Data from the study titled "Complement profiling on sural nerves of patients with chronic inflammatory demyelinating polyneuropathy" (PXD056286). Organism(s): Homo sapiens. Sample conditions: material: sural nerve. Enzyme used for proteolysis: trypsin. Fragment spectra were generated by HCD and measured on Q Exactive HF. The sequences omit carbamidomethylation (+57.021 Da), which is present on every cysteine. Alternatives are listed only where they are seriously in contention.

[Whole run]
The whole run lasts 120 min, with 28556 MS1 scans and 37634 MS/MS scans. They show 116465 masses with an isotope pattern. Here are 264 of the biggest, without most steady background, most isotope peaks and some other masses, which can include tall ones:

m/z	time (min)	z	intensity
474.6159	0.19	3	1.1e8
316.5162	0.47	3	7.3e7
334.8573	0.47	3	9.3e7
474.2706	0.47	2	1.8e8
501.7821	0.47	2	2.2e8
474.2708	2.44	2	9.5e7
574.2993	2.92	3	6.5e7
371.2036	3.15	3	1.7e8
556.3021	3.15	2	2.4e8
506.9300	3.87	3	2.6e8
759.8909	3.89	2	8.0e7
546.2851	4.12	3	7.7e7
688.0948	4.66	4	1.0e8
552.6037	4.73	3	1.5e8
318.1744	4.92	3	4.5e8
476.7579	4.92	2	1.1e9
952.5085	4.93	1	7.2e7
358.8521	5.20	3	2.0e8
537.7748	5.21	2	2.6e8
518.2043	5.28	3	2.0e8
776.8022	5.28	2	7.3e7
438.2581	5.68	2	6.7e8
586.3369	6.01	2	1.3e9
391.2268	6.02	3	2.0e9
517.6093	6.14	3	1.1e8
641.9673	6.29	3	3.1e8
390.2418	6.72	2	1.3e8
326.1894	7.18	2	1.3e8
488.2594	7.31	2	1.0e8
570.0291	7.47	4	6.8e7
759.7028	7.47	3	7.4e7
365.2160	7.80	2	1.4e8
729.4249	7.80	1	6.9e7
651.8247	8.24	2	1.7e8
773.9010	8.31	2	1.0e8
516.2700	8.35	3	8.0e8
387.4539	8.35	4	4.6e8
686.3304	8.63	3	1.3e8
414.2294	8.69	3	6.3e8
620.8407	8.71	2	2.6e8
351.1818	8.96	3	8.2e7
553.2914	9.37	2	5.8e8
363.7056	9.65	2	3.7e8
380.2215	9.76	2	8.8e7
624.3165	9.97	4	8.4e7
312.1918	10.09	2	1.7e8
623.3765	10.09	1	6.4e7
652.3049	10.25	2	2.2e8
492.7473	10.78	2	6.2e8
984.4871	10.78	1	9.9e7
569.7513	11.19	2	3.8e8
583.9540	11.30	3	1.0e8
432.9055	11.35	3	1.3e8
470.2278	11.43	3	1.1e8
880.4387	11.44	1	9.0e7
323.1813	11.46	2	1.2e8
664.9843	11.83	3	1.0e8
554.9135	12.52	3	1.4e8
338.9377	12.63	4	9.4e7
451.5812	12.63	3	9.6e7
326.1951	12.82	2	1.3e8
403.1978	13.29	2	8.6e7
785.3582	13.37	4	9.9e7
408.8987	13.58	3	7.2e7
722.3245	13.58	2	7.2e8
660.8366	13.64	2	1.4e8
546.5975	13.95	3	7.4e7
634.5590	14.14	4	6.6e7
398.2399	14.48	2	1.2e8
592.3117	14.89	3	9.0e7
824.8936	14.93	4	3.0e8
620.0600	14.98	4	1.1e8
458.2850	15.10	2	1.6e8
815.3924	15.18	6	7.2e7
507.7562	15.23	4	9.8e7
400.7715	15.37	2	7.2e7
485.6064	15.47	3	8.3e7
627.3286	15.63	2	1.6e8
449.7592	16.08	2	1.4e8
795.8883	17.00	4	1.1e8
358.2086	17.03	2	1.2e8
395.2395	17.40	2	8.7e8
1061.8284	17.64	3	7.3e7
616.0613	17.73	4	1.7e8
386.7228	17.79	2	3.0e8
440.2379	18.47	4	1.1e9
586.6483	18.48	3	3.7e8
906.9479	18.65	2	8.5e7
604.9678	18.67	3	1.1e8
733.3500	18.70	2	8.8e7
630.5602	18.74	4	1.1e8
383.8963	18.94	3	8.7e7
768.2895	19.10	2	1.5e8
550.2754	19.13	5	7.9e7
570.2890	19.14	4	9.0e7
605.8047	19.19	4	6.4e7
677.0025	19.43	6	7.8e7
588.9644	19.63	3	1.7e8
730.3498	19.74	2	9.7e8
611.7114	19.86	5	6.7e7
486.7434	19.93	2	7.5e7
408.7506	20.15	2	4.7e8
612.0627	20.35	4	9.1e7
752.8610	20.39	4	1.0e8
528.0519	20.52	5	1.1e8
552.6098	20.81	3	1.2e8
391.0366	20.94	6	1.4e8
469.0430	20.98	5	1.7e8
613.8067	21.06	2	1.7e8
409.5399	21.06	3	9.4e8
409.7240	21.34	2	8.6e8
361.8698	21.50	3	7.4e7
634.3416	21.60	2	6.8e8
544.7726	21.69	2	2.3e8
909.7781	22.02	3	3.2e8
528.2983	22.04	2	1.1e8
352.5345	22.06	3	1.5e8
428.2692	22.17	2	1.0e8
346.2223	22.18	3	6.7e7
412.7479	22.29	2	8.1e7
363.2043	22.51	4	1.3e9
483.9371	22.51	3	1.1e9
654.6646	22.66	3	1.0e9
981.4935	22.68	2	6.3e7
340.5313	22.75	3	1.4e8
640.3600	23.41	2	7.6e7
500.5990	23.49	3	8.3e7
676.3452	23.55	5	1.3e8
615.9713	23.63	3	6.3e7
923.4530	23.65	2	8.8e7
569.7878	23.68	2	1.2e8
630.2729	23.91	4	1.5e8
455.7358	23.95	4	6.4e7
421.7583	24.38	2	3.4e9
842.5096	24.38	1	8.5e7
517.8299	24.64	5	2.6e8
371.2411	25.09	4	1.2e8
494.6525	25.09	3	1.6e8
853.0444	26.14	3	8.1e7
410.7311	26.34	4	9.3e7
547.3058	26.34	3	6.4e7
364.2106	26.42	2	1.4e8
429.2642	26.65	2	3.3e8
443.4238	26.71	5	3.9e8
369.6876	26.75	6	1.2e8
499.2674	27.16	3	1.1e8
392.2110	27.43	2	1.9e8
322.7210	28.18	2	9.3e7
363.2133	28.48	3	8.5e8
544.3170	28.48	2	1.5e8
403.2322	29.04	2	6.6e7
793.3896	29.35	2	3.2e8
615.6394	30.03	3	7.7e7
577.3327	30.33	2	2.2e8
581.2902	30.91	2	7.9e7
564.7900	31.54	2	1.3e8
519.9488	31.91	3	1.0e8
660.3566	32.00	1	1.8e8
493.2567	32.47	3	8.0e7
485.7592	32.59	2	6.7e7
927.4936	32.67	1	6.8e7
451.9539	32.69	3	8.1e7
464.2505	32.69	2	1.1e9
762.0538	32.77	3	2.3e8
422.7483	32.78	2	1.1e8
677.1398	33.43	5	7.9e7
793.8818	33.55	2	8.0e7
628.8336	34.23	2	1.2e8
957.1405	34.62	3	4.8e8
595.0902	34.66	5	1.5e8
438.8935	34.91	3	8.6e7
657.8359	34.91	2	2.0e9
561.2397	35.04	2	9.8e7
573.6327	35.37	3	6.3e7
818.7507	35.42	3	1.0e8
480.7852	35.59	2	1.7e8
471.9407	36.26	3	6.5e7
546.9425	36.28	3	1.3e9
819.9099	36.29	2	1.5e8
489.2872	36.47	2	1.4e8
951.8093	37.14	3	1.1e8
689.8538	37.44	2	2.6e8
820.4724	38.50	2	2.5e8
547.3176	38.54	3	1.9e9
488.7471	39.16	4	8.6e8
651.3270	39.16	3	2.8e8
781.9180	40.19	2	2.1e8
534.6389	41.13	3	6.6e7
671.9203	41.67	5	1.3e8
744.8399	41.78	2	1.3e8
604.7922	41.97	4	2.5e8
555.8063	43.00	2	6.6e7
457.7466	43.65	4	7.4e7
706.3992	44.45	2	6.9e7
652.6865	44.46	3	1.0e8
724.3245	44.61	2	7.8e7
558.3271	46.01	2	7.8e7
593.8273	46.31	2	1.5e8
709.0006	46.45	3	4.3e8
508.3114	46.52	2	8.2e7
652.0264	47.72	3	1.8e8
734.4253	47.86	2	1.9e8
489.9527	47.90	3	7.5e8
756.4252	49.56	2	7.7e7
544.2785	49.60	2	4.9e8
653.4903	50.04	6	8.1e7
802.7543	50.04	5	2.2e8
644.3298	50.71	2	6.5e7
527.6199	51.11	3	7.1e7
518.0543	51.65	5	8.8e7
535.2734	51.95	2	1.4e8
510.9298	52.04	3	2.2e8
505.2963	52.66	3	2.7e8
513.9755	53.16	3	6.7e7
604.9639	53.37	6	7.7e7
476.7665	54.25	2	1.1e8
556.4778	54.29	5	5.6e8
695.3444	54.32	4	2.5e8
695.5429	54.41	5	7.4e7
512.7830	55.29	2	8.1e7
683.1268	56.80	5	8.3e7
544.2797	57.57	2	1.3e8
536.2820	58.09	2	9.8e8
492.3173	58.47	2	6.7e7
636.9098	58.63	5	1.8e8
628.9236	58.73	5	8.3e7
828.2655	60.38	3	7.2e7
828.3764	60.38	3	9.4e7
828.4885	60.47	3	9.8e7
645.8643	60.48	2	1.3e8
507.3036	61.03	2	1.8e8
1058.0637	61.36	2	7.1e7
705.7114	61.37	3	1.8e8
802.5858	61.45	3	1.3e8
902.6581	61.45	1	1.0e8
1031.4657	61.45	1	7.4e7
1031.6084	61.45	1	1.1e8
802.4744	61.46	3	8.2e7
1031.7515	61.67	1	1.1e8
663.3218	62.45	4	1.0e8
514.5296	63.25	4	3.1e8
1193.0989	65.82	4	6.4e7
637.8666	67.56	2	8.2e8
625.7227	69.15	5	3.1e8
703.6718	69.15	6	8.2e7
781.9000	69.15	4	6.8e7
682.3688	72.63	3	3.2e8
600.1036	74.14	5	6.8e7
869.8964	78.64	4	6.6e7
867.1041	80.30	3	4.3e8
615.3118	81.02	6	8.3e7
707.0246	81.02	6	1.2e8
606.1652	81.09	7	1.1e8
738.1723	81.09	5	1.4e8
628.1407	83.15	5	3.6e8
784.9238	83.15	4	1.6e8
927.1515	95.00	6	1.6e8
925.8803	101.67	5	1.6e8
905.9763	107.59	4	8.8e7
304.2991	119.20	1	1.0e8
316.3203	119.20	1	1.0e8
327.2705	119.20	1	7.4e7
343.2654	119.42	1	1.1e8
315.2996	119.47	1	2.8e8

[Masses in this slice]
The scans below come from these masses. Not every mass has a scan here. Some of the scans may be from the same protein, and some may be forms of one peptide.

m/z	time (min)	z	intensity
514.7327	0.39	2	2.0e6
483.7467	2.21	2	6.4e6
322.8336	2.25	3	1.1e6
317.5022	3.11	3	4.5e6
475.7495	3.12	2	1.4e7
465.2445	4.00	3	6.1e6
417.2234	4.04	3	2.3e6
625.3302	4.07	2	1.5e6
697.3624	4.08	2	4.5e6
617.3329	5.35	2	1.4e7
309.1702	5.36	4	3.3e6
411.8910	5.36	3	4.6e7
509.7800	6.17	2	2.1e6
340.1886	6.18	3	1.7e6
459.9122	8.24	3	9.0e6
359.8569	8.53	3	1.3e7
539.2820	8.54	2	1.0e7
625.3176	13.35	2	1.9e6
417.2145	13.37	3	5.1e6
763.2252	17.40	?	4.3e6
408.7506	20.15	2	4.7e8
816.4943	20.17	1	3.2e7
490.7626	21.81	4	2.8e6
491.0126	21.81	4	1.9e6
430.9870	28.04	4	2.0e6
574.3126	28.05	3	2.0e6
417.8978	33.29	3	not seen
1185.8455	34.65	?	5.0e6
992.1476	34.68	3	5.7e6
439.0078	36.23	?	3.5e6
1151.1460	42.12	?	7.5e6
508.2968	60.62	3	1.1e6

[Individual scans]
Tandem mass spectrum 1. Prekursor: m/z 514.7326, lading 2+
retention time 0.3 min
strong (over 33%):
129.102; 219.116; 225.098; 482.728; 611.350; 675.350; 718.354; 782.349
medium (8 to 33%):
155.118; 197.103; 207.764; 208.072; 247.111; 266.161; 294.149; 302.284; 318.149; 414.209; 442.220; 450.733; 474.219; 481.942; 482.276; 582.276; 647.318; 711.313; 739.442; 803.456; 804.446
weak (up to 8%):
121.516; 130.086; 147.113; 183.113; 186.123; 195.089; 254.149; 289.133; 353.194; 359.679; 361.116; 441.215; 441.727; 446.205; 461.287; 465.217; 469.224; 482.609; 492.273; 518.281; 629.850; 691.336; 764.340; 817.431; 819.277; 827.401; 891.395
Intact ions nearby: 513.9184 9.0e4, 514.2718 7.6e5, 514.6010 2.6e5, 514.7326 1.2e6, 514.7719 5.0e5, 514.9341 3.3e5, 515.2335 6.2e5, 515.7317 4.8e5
Fragment annotation: 147.113 y1; 294.149 y2; 582.276 y4; 711.313 y5; 782.349 y6; 441.215 y7++; 247.111 b2; 318.149 b3; 129.102 y1-H2O; 130.086 y1-NH3; 647.318 y5-CH4SO; 718.354 y6-CH4SO; 764.340 y6-H2O; 183.113 b2-CH4SO; 254.149 b3-CH4SO; 219.116 a2; 361.116 int. AEC
Assignment: M(+15.99)VAECKM(+15.99)K
Certainty: 0.99
Source protein: Myelin P2 protein (PMP2, P02689)

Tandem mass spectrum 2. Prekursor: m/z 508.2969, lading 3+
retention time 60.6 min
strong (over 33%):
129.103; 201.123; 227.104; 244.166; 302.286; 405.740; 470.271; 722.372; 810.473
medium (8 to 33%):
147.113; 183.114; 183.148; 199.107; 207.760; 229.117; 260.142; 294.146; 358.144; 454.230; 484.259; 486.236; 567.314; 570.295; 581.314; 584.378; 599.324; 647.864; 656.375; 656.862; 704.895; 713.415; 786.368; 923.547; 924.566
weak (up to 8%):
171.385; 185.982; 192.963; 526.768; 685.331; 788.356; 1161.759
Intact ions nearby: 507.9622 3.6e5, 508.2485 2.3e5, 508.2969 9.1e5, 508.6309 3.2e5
Fragment annotation: 147.113 y1; 244.166 y2; 584.378 y5; 713.415 y6; 810.473 y7; 405.740 y7++; 923.547 y8; 656.375 y11++; 704.895 y12++; 470.271 y12+++; 599.324 b5; 129.103 y1-H2O; 647.864 y11-NH3++; 581.314 b5-H2O; 183.148 a2; 358.144 int. PEM; 454.230 int. PEVQ; 486.236 int. PEMK; 567.314 int. PEVQL
Assignment: LPEMKLPEVQLPK picked at isotope +1
Certainty: 0.90
Source protein: Periaxin (PRX, Q9BXM0)

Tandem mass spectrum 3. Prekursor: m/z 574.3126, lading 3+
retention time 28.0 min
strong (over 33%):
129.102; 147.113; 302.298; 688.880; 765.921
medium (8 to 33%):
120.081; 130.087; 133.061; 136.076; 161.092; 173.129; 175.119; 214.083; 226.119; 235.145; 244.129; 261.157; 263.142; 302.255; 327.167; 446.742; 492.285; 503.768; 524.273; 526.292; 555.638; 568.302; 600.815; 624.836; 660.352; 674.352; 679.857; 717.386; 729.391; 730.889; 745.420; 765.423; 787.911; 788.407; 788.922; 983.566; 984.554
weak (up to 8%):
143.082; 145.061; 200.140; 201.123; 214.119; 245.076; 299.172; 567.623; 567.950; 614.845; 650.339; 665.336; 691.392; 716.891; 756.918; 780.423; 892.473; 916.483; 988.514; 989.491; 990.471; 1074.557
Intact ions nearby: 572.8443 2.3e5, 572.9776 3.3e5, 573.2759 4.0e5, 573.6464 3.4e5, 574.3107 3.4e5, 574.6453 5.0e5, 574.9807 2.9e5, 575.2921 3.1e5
Fragment annotation: 147.113 y1; 261.157 y2; 650.339 y5; 503.768 y8++; 624.836 y10++; 688.880 y11++; 745.420 y12++; 526.292 y13+++; 145.061 b2; 600.815 b11++; 674.352 b12++; 730.889 b13++; 787.911 b14++; 129.102 y1-H2O; 130.087 y1-NH3; 244.129 y2-NH3; 988.514 y8-H2O; 989.491 y8-NH3; 780.423 y13-NH3++; 214.083 b3-H2O; 327.167 b4-H2O; 665.336 b12-H2O++; 568.302 parent-H2O+++; 120.081 immonium F; 788.407 b14++ 13C
Assignment: GSSLKIEERAEFLNK
Certainty: 0.99
Source protein: Caldesmon (CALD1, Q05682)

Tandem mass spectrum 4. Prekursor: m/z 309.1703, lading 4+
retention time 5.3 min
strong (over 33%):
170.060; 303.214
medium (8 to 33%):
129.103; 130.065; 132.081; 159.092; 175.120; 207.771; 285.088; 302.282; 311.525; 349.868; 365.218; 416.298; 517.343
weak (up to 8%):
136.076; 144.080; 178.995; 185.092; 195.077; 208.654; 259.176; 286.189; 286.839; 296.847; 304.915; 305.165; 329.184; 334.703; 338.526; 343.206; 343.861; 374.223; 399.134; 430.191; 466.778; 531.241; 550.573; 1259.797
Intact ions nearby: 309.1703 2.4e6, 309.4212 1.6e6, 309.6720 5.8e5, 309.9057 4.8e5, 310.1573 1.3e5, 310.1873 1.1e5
Fragment annotation: 175.120 y1; 303.214 y2; 416.298 y3; 208.654 y3++; 517.343 y4; 259.176 y4++; 374.223 y6++; 466.778 y8++; 311.525 y8+++; 349.868 y9+++; 286.189 y2-NH3; 365.218 y6-H2O++; 304.915 parent-NH3++++; 430.191 int. DGKE; 159.092 immonium W; 305.165 parent-NH3++++ 13C
Assignment: WDGKETTIKR
Certainty: 0.99
Source protein: Myelin P2 protein (PMP2, P02689)

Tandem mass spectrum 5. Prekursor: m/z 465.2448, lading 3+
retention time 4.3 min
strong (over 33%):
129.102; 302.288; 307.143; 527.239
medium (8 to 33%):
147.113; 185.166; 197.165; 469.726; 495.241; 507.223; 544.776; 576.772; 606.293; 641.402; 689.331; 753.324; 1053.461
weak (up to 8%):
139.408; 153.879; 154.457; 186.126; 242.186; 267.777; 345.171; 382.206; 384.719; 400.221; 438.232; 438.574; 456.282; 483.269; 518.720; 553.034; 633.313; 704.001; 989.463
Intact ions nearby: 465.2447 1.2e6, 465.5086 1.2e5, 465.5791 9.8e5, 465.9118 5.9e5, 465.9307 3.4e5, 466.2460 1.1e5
Fragment annotation: 147.113 y1; 307.143 y2; 507.223 y4; 606.293 y5; 753.324 y6; 469.726 y8++; 1053.461 y9; 527.239 y9++; 576.772 y10++; 633.313 y11++; 242.186 b2; 456.282 b4; 641.402 b6; 129.102 y1-H2O; 689.331 y6-CH4SO; 495.241 y9-CH4SO++; 544.776 y10-CH4SO++; 186.126 int. GK; 400.221 int. VN(+0.98)GK
Assignment: KLVN(+0.98)GKM(+15.99)VAECK
Certainty: 0.99
Source protein: Myelin P2 protein (PMP2, P02689)

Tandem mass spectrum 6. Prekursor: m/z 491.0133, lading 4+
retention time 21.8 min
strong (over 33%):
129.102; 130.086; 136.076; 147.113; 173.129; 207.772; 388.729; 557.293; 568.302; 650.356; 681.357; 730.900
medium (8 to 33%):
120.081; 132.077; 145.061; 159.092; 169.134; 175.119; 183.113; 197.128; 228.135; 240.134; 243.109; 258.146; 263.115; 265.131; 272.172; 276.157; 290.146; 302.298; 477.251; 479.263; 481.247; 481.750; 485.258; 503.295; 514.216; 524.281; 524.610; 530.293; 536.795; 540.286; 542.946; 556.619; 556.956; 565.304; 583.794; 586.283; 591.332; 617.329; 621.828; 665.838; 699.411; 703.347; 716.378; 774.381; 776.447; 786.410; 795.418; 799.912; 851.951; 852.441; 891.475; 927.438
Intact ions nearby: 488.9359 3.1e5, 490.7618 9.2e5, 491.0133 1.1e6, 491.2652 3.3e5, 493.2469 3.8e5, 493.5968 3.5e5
Fragment annotation: 147.113 y1; 591.332 y5; 776.447 y7; 388.729 y7++; 891.475 y8; 617.329 y10++; 681.357 y11++; 730.900 y12++; 530.293 y13+++; 851.951 y14++; 568.302 y14+++; 145.061 b2; 258.146 b3; 129.102 y1-H2O; 130.086 y1-NH3; 786.410 y13-NH3++; 240.134 b3-H2O; 583.794 b10-H2O++; 159.092 immonium W
Assignment: GSLNQVQRWDGKETTIK picked at isotope +1
Certainty: 0.98
Source protein: Myelin P2 protein (PMP2, P02689)

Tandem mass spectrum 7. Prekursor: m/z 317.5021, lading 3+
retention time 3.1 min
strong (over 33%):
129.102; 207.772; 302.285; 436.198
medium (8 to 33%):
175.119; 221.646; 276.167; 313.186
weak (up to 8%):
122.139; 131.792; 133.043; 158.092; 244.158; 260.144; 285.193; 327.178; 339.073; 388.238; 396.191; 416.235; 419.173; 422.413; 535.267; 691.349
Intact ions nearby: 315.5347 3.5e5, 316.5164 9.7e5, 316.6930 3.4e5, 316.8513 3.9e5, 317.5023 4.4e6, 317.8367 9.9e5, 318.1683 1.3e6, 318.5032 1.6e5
Fragment annotation: 175.119 y1; 276.167 y2; 436.198 y3; 535.267 y4; 260.144 b2; 416.235 b4; 158.092 y1-NH3; 419.173 y3-NH3; 388.238 a4; 285.193 int. KGV; 133.043 immonium C(cam)
Assignment: MKGVVCTR
Certainty: 0.98
Source protein: Myelin P2 protein (PMP2, P02689)

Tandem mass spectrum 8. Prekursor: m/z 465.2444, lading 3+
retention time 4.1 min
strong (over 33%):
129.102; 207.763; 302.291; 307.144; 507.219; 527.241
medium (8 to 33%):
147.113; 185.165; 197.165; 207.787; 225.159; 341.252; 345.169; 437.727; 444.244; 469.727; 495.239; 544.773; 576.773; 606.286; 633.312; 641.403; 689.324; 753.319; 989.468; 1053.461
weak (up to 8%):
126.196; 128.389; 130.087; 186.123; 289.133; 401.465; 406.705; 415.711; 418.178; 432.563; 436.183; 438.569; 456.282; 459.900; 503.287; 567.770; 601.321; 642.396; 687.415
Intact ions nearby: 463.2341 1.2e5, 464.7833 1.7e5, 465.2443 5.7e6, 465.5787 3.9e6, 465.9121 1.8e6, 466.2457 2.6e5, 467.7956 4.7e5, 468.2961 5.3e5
Same precursor as scan 5 and at about the same time. The peaks in common include scan 5's y4, y5, y6, y8++, y9, y9++, y10++ and y11++.
Fragment annotation: 147.113 y1; 307.144 y2; 436.183 y3; 507.219 y4; 606.286 y5; 753.319 y6; 469.727 y8++; 1053.461 y9; 527.241 y9++; 576.773 y10++; 633.312 y11++; 341.252 b3; 456.282 b4; 641.403 b6; 129.102 y1-H2O; 130.087 y1-NH3; 289.133 y2-H2O; 418.178 y3-H2O; 689.324 y6-CH4SO; 437.727 y8-CH4SO++; 989.468 y9-CH4SO; 495.239 y9-CH4SO++; 544.773 y10-CH4SO++; 567.770 y10-H2O++; 225.159 b2-NH3; 186.123 int. GK
Assignment: KLVN(+0.98)GKM(+15.99)VAECK
Certainty: 0.99
Source protein: Myelin P2 protein (PMP2, P02689)

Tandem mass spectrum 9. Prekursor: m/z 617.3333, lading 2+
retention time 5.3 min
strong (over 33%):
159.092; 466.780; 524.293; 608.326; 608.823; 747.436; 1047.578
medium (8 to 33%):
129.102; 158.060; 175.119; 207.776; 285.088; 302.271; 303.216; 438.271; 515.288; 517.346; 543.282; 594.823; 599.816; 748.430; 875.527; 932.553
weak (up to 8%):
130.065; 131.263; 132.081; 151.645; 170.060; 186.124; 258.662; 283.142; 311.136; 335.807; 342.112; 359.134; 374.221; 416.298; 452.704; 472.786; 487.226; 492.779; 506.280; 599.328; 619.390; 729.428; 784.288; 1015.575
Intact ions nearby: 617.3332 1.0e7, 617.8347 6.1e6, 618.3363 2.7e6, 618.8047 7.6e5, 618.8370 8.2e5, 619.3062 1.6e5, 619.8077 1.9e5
The same neutral mass as scan 4, at another charge and at about the same time. The peaks in common include that scan's y1, y2, y3, y4, y6++ and y8++.
Fragment annotation: 175.119 y1; 303.216 y2; 416.298 y3; 517.346 y4; 747.436 y6; 374.221 y6++; 875.527 y7; 438.271 y7++; 932.553 y8; 466.780 y8++; 1047.578 y9; 524.293 y9++; 359.134 b3; 487.226 b4; 729.428 y6-H2O; 515.288 y9-H2O++; 608.326 parent-H2O++; 608.823 parent-NH3++; 186.124 int. GK; 159.092 immonium W
Assignment: WDGKETTIKR
Certainty: 0.99
Source protein: Myelin P2 protein (PMP2, P02689)

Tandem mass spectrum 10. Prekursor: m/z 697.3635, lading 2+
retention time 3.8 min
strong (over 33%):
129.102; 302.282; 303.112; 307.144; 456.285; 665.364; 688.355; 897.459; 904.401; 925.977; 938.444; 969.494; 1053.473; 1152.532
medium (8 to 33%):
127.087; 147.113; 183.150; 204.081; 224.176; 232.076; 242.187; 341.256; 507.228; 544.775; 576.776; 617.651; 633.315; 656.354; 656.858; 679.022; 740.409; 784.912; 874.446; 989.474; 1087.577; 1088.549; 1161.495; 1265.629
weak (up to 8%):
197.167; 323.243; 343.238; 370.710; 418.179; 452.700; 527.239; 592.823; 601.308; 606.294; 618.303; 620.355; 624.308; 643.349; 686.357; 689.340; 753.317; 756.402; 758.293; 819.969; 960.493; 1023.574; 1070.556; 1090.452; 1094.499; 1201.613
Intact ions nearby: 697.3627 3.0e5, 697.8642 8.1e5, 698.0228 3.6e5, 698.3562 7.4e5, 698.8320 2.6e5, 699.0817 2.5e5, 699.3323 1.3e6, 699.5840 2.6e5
The same neutral mass as scan 5, in a different charge state. The peaks in common include that scan's y2, y4, y5, y6, y9, y9++, y10++ and y11++.
Fragment annotation: 147.113 y1; 307.144 y2; 507.228 y4; 606.294 y5; 753.317 y6; 938.444 y8; 1053.473 y9; 527.239 y9++; 1152.532 y10; 576.776 y10++; 1265.629 y11; 633.315 y11++; 242.187 b2; 341.256 b3; 456.285 b4; 1087.577 b10; 624.308 b11++; 129.102 y1-H2O; 418.179 y3-H2O; 874.446 y8-CH4SO; 989.474 y9-CH4SO; 1088.549 y10-CH4SO; 544.775 y10-CH4SO++; 224.176 b2-H2O; 323.243 b3-H2O; 1070.556 b10-NH3; 665.364 parent-CH4SO++; 688.355 parent-H2O++
Assignment: KLVN(+0.98)GKM(+15.99)VAECK
Certainty: 0.99
Source protein: Myelin P2 protein (PMP2, P02689)

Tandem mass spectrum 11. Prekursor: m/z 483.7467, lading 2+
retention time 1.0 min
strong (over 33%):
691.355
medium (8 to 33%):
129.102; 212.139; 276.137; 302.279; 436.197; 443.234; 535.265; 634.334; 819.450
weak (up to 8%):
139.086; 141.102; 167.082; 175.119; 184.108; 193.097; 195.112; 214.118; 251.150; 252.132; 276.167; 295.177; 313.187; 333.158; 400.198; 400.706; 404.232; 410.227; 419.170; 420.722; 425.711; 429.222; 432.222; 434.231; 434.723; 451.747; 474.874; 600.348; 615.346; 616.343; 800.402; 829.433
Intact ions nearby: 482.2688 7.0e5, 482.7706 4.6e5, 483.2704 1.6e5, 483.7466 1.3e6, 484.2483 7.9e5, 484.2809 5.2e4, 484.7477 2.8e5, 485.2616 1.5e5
Against scan 7, the neutral mass is about 15.99 Da heavier. Shared peaks include that scan's y1, y2, y3 and y4. Moved by the same mass: scan 7's b2 to 276.137, b4 to 432.222.
Fragment annotation: 175.119 y1; 276.167 y2; 436.197 y3; 535.265 y4; 634.334 y5; 691.355 y6; 819.450 y7; 410.227 y7++; 276.137 b2; 333.158 b3; 432.222 b4; 419.170 y3-NH3; 212.139 b2-CH4SO; 404.232 a4; 451.747 parent-CH4SO++
Assignment: M(+15.99)KGVVCTR
Certainty: 0.99
Source protein: Myelin P2 protein (PMP2, P02689)

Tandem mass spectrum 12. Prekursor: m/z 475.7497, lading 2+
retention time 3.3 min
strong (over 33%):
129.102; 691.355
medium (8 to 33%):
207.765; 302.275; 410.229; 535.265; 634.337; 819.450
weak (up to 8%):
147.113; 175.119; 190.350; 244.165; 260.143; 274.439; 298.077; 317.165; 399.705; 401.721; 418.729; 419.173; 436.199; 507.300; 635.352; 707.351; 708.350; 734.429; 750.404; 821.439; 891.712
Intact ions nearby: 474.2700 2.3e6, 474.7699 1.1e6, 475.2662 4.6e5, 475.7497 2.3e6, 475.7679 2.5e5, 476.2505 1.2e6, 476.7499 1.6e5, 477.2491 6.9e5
Same neutral mass as scan 7, in a different charge state and at about the same time. Recurring here: scan 7's b2, y1, y3 and y4.
Fragment annotation: 175.119 y1; 436.199 y3; 535.265 y4; 634.337 y5; 691.355 y6; 819.450 y7; 410.229 y7++; 260.143 b2; 317.165 b3; 419.173 y3-NH3
Assignment: MKGVVCTR
Certainty: 0.99
Source protein: Myelin P2 protein (PMP2, P02689)

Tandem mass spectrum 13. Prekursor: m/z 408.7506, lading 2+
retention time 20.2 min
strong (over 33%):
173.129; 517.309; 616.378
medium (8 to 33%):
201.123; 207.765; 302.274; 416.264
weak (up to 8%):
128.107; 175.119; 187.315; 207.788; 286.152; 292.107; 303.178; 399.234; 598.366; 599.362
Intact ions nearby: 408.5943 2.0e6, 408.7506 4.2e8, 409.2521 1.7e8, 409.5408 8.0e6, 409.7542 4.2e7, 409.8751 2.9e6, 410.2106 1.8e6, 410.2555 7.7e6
Fragment annotation: 175.119 y1; 303.178 y2; 416.264 y3; 517.309 y4; 616.378 y5; 201.123 b2; 286.152 y2-NH3; 399.234 y3-NH3; 598.366 y5-H2O; 173.129 a2
Assignment: SIVTLQR
Certainty: 0.99
Source protein: Myelin P2 protein (PMP2, P02689)

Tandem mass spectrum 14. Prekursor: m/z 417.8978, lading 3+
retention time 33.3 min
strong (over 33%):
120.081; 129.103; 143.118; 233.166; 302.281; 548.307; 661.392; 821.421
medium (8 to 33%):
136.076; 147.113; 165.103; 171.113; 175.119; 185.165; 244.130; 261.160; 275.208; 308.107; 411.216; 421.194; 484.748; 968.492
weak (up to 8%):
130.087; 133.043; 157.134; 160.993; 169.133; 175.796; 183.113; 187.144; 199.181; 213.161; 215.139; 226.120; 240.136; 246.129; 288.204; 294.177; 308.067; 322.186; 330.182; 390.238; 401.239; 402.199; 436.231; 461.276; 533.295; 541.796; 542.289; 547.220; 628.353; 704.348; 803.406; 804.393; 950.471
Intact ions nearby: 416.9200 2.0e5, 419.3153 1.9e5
Fragment annotation: 147.113 y1; 275.208 y2; 390.238 y3; 461.276 y4; 548.307 y5; 661.392 y6; 821.421 y7; 411.216 y7++; 968.492 y8; 484.748 y8++; 171.113 b2; 129.103 y1-H2O; 130.087 y1-NH3; 803.406 y7-H2O; 804.393 y7-NH3; 950.471 y8-H2O; 143.118 a2; 185.165 int. VI-CO; 213.161 int. VI; 233.166 int. IF-CO; 244.130 int. DK; 261.160 int. IF; 308.107 int. FC; 402.199 int. SADK; 421.194 int. IFC; 120.081 immonium F; 133.043 immonium C(cam)
Assignment: AVIFCLSADKK
Certainty: 0.99
Source protein: Destrin (DSTN, P60981)

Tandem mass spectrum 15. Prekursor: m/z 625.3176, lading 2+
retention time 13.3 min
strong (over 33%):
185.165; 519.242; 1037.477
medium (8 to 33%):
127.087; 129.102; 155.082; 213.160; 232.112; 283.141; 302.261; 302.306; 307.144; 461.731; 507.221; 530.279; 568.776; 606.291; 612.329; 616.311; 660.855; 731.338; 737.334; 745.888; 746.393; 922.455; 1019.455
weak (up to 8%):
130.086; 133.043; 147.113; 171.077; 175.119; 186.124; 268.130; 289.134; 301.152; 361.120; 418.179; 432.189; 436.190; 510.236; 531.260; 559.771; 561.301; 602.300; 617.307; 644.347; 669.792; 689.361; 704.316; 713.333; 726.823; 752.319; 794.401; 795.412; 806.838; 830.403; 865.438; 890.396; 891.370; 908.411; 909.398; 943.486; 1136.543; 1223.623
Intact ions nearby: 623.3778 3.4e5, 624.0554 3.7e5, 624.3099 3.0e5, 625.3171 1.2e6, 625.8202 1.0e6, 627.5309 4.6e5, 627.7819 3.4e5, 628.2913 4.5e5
Against scan 8, this peptide measures about 144.09 Da lighter. Shared peaks include scan 8's y1, y2, y3, y4 and y5.
Fragment annotation: 147.113 y1; 307.144 y2; 436.190 y3; 507.221 y4; 606.291 y5; 737.334 y6; 865.438 y7; 922.455 y8; 461.731 y8++; 1037.477 y9; 519.242 y9++; 1136.543 y10; 568.776 y10++; 213.160 b2; 644.347 b6; 943.486 b9; 129.102 y1-H2O; 130.086 y1-NH3; 289.134 y2-H2O; 418.179 y3-H2O; 1019.455 y9-H2O; 510.236 y9-H2O++; 559.771 y10-H2O++; 185.165 a2; 616.311 parent-H2O++; 186.124 int. GK; 301.152 int. N(+0.98)GK; 361.120 int. AEC; 432.189 int. N(+0.98)GKM; 133.043 immonium C(cam)
Assignment: LVN(+0.98)GKMVAECK
Certainty: 0.99
Source protein: Myelin P2 protein (PMP2, P02689)

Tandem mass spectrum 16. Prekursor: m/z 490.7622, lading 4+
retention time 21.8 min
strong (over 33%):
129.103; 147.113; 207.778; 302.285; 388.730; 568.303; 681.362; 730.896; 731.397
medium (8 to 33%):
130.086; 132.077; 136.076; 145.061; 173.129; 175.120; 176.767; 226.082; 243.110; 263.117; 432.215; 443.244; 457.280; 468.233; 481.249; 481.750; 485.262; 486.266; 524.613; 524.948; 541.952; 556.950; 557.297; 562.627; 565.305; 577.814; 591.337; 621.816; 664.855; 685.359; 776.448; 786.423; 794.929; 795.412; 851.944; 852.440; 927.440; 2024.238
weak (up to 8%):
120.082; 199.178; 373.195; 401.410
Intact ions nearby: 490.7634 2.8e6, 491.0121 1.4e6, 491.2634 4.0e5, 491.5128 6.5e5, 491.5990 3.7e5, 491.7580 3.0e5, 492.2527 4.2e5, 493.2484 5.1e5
Fragment annotation: 147.113 y1; 591.337 y5; 776.448 y7; 388.730 y7++; 681.362 y11++; 730.896 y12++; 794.929 y13++; 851.944 y14++; 568.303 y14+++; 145.061 b2; 685.359 b12++; 129.103 y1-H2O; 130.086 y1-NH3; 786.423 y13-NH3++; 486.266 parent-H2O++++; 731.397 y12++ 13C; 852.440 y14++ 13C
Assignment: GSLNQVQRWDGKETTIK
Certainty: 0.99
Source protein: Myelin P2 protein (PMP2, P02689)

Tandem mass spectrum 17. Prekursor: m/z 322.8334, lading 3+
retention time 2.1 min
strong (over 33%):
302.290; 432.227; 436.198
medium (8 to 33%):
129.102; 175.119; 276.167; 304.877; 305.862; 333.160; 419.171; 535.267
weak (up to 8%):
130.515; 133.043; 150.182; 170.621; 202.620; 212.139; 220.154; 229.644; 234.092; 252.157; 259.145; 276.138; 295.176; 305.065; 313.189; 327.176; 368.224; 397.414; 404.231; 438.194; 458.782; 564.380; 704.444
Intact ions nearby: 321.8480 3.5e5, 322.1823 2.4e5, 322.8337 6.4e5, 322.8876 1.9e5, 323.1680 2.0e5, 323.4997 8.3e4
Same neutral mass as scan 11, in a different charge state. Recurring here: scan 11's b2, b3, b4, y1, y2, y3 and y4.
Fragment annotation: 175.119 y1; 276.167 y2; 436.198 y3; 535.267 y4; 276.138 b2; 333.160 b3; 432.227 b4; 419.171 y3-NH3; 212.139 b2-CH4SO; 404.231 a4; 133.043 immonium C(cam)
Assignment: M(+15.99)KGVVCTR
Certainty: 0.99
Source protein: Myelin P2 protein (PMP2, P02689)

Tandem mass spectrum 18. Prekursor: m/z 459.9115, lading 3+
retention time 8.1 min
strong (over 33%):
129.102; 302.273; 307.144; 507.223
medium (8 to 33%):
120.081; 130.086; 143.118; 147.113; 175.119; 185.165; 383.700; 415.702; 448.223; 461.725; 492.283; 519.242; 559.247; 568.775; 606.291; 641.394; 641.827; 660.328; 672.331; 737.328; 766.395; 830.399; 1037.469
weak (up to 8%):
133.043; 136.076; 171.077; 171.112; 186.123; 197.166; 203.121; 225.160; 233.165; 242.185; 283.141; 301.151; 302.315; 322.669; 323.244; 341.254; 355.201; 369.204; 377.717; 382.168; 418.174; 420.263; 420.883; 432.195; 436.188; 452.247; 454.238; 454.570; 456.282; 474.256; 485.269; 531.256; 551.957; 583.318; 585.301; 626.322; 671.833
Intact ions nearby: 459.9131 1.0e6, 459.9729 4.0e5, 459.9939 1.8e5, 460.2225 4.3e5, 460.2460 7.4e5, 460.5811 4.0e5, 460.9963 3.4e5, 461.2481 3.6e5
Against scan 8, the neutral mass is about 16.00 Da lighter. Recurring here: that scan's b3, b4, b6, y1, y2, y3, y4 and y5. Shifted by that mass, divided by the ion's charge: scan 8's y6 to 737.328, y8++ to 461.725, y9 to 1037.469, y9++ to 519.242, y10++ to 568.775.
Fragment annotation: 147.113 y1; 307.144 y2; 436.188 y3; 507.223 y4; 606.291 y5; 737.328 y6; 461.725 y8++; 1037.469 y9; 519.242 y9++; 568.775 y10++; 242.185 b2; 341.254 b3; 456.282 b4; 641.394 b6; 129.102 y1-H2O; 130.086 y1-NH3; 418.174 y3-H2O; 225.160 b2-NH3; 323.244 b3-H2O; 377.717 b7-H2O++; 454.238 parent-NH3+++; 301.151 int. N(+0.98)GK; 133.043 immonium C(cam); 454.570 parent-NH3+++ 13C
Assignment: KLVN(+0.98)GKMVAECK
Certainty: 0.99
Source protein: Myelin P2 protein (PMP2, P02689)

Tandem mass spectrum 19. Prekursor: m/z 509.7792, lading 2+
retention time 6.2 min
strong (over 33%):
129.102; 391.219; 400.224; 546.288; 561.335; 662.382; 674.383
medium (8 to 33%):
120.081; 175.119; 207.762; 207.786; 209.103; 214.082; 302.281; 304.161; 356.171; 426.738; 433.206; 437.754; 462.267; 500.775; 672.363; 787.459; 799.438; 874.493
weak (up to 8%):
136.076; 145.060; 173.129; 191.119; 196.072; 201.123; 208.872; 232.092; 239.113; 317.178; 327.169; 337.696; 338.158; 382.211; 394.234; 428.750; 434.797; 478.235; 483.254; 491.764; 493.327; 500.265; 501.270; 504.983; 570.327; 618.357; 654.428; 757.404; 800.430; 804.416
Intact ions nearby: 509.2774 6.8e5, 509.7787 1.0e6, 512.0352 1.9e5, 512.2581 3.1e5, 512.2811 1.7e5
Relative to scan 3, the neutral mass is about 702.37 Da lighter. Shared peaks include scan 3's b2. Shifted by that mass, divided by the ion's charge: that scan's y11++ to 337.696 (y5++ here), y12++ to 394.234 (y6++ here).
Fragment annotation: 175.119 y1; 304.161 y2; 433.206 y3; 546.288 y4; 674.383 y5; 337.696 y5++; 787.459 y6; 394.234 y6++; 874.493 y7; 437.754 y7++; 145.060 b2; 232.092 b3; 428.750 y7-H2O++; 214.082 b3-H2O; 327.169 b4-H2O; 500.775 parent-H2O++; 501.270 parent-NH3++
Assignment: GSSLKIEER
Certainty: 0.99
Source protein: Caldesmon (CALD1, Q05682)

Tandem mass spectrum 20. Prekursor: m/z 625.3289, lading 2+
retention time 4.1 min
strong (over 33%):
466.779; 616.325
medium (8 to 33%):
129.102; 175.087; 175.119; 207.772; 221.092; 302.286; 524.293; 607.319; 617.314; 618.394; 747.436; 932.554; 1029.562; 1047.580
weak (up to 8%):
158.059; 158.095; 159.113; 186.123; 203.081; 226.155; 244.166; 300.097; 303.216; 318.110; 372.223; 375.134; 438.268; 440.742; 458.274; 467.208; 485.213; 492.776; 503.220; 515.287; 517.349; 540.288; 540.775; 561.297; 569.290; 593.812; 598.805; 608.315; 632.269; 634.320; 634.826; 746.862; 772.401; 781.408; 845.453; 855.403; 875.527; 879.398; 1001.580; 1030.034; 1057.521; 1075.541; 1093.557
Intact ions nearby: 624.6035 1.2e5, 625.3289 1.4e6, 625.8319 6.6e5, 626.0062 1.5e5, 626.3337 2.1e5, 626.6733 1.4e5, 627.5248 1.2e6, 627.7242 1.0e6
Relative to scan 4, this peptide measures about 15.99 Da heavier. Shared peaks include scan 4's y1, y2, y4 and y8++.
Fragment annotation: 175.119 y1; 303.216 y2; 517.349 y4; 618.394 y5; 747.436 y6; 875.527 y7; 438.268 y7++; 932.554 y8; 466.779 y8++; 1047.580 y9; 524.293 y9++; 318.110 b2; 375.134 b3; 503.220 b4; 632.269 b5; 1075.541 b9; 158.095 y1-NH3; 1029.562 y9-H2O; 515.287 y9-H2O++; 300.097 b2-H2O; 485.213 b4-H2O; 1057.521 b9-H2O; 175.087 a1; 616.325 parent-H2O++; 186.123 int. GK
Assignment: W(+15.99)DGKETTIKR
Certainty: 0.90
Source protein: Myelin P2 protein (PMP2, P02689)

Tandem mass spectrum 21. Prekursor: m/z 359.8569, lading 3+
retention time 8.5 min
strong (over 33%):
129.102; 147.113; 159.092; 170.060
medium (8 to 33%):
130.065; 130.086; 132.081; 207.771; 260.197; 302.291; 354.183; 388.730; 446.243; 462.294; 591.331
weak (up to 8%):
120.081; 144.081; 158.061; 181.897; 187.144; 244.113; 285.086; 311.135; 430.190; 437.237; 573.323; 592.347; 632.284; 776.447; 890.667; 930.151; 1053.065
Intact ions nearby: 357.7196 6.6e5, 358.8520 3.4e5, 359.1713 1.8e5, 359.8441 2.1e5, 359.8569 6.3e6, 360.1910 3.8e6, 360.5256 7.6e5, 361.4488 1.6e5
Relative to scan 9, this peptide measures about 156.10 Da lighter. Shifted by that mass, divided by the ion's charge: scan 9's y2 to 147.113 (y1 here), y3 to 260.197 (y2 here), y6 to 591.331 (y5 here), y8 to 776.447 (y7 here), y8++ to 388.730 (y7++ here).
Fragment annotation: 147.113 y1; 260.197 y2; 462.294 y4; 591.331 y5; 776.447 y7; 388.730 y7++; 446.243 y8++; 129.102 y1-H2O; 130.086 y1-NH3; 573.323 y5-H2O; 437.237 y8-H2O++; 354.183 parent-NH3+++; 430.190 int. DGKE; 159.092 immonium W
Assignment: WDGKETTIK
Certainty: 0.99
Source protein: Myelin P2 protein (PMP2, P02689)

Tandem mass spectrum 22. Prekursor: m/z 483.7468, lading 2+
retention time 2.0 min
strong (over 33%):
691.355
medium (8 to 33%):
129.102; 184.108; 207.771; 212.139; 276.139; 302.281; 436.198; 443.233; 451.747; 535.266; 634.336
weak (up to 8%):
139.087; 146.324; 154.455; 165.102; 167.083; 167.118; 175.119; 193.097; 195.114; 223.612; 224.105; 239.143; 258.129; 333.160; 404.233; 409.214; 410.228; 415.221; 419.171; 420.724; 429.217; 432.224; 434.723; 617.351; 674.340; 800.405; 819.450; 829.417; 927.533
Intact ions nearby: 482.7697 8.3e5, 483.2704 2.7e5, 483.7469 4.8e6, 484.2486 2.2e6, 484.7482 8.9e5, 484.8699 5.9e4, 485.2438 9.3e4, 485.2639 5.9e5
Same precursor as scan 11. Shared peaks include scan 11's b4, y1, y3, y4, y5, y6, y7 and y7++.
Fragment annotation: 175.119 y1; 436.198 y3; 535.266 y4; 634.336 y5; 691.355 y6; 819.450 y7; 410.228 y7++; 276.139 b2; 333.160 b3; 432.224 b4; 419.171 y3-NH3; 212.139 b2-CH4SO; 258.129 b2-H2O; 404.233 a4; 451.747 parent-CH4SO++
Assignment: M(+15.99)KGVVCTR
Certainty: 0.99
Source protein: Myelin P2 protein (PMP2, P02689)

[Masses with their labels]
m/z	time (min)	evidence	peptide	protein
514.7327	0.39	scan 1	M(+15.99)VAECKM(+15.99)K	PMP2
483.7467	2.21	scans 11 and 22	M(+15.99)KGVVCTR	PMP2
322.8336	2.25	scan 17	M(+15.99)KGVVCTR	PMP2
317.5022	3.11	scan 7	MKGVVCTR	PMP2
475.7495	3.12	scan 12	MKGVVCTR	PMP2
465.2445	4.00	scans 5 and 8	KLVN(+0.98)GKM(+15.99)VAECK	PMP2
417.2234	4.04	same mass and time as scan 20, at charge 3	W(+15.99)DGKETTIKR	PMP2
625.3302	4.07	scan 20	W(+15.99)DGKETTIKR	PMP2
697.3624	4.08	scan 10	KLVN(+0.98)GKM(+15.99)VAECK	PMP2
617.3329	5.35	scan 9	WDGKETTIKR	PMP2
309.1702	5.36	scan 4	WDGKETTIKR	PMP2
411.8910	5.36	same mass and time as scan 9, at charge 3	WDGKETTIKR	PMP2
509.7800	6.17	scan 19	GSSLKIEER	CALD1
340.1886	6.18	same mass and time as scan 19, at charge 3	GSSLKIEER	CALD1
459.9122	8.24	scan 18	KLVN(+0.98)GKMVAECK	PMP2
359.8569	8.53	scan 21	WDGKETTIK	PMP2
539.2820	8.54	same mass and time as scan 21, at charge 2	WDGKETTIK	PMP2
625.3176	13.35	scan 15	LVN(+0.98)GKMVAECK	PMP2
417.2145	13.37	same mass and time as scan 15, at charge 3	LVN(+0.98)GKMVAECK	PMP2
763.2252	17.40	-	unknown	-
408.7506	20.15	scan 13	SIVTLQR	PMP2
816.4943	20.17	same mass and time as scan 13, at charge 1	SIVTLQR	PMP2
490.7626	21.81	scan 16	GSLNQVQRWDGKETTIK	PMP2
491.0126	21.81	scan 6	GSLNQVQRWDGKETTIK picked at isotope +1	PMP2
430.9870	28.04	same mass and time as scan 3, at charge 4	GSSLKIEERAEFLNK	CALD1
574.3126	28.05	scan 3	GSSLKIEERAEFLNK	CALD1
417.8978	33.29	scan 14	AVIFCLSADKK	DSTN
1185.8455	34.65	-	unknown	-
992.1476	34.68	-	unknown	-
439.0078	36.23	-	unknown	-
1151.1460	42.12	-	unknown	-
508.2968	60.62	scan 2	LPEMKLPEVQLPK picked at isotope +1	PRX

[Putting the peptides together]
- Scans 1, 4, 5, 6, 7, 8, 9, 10, 11, 12, 13, 15, 16, 17, 18, 20, 21 and 22: 8 peptides of Myelin P2 protein (PMP2, P02689). These scans cover residues 83-127 of its 132 residues.
- Scans 3 and 19: 2 peptides of Caldesmon (CALD1, Q05682). These scans cover residues 641-655 of its 793 residues.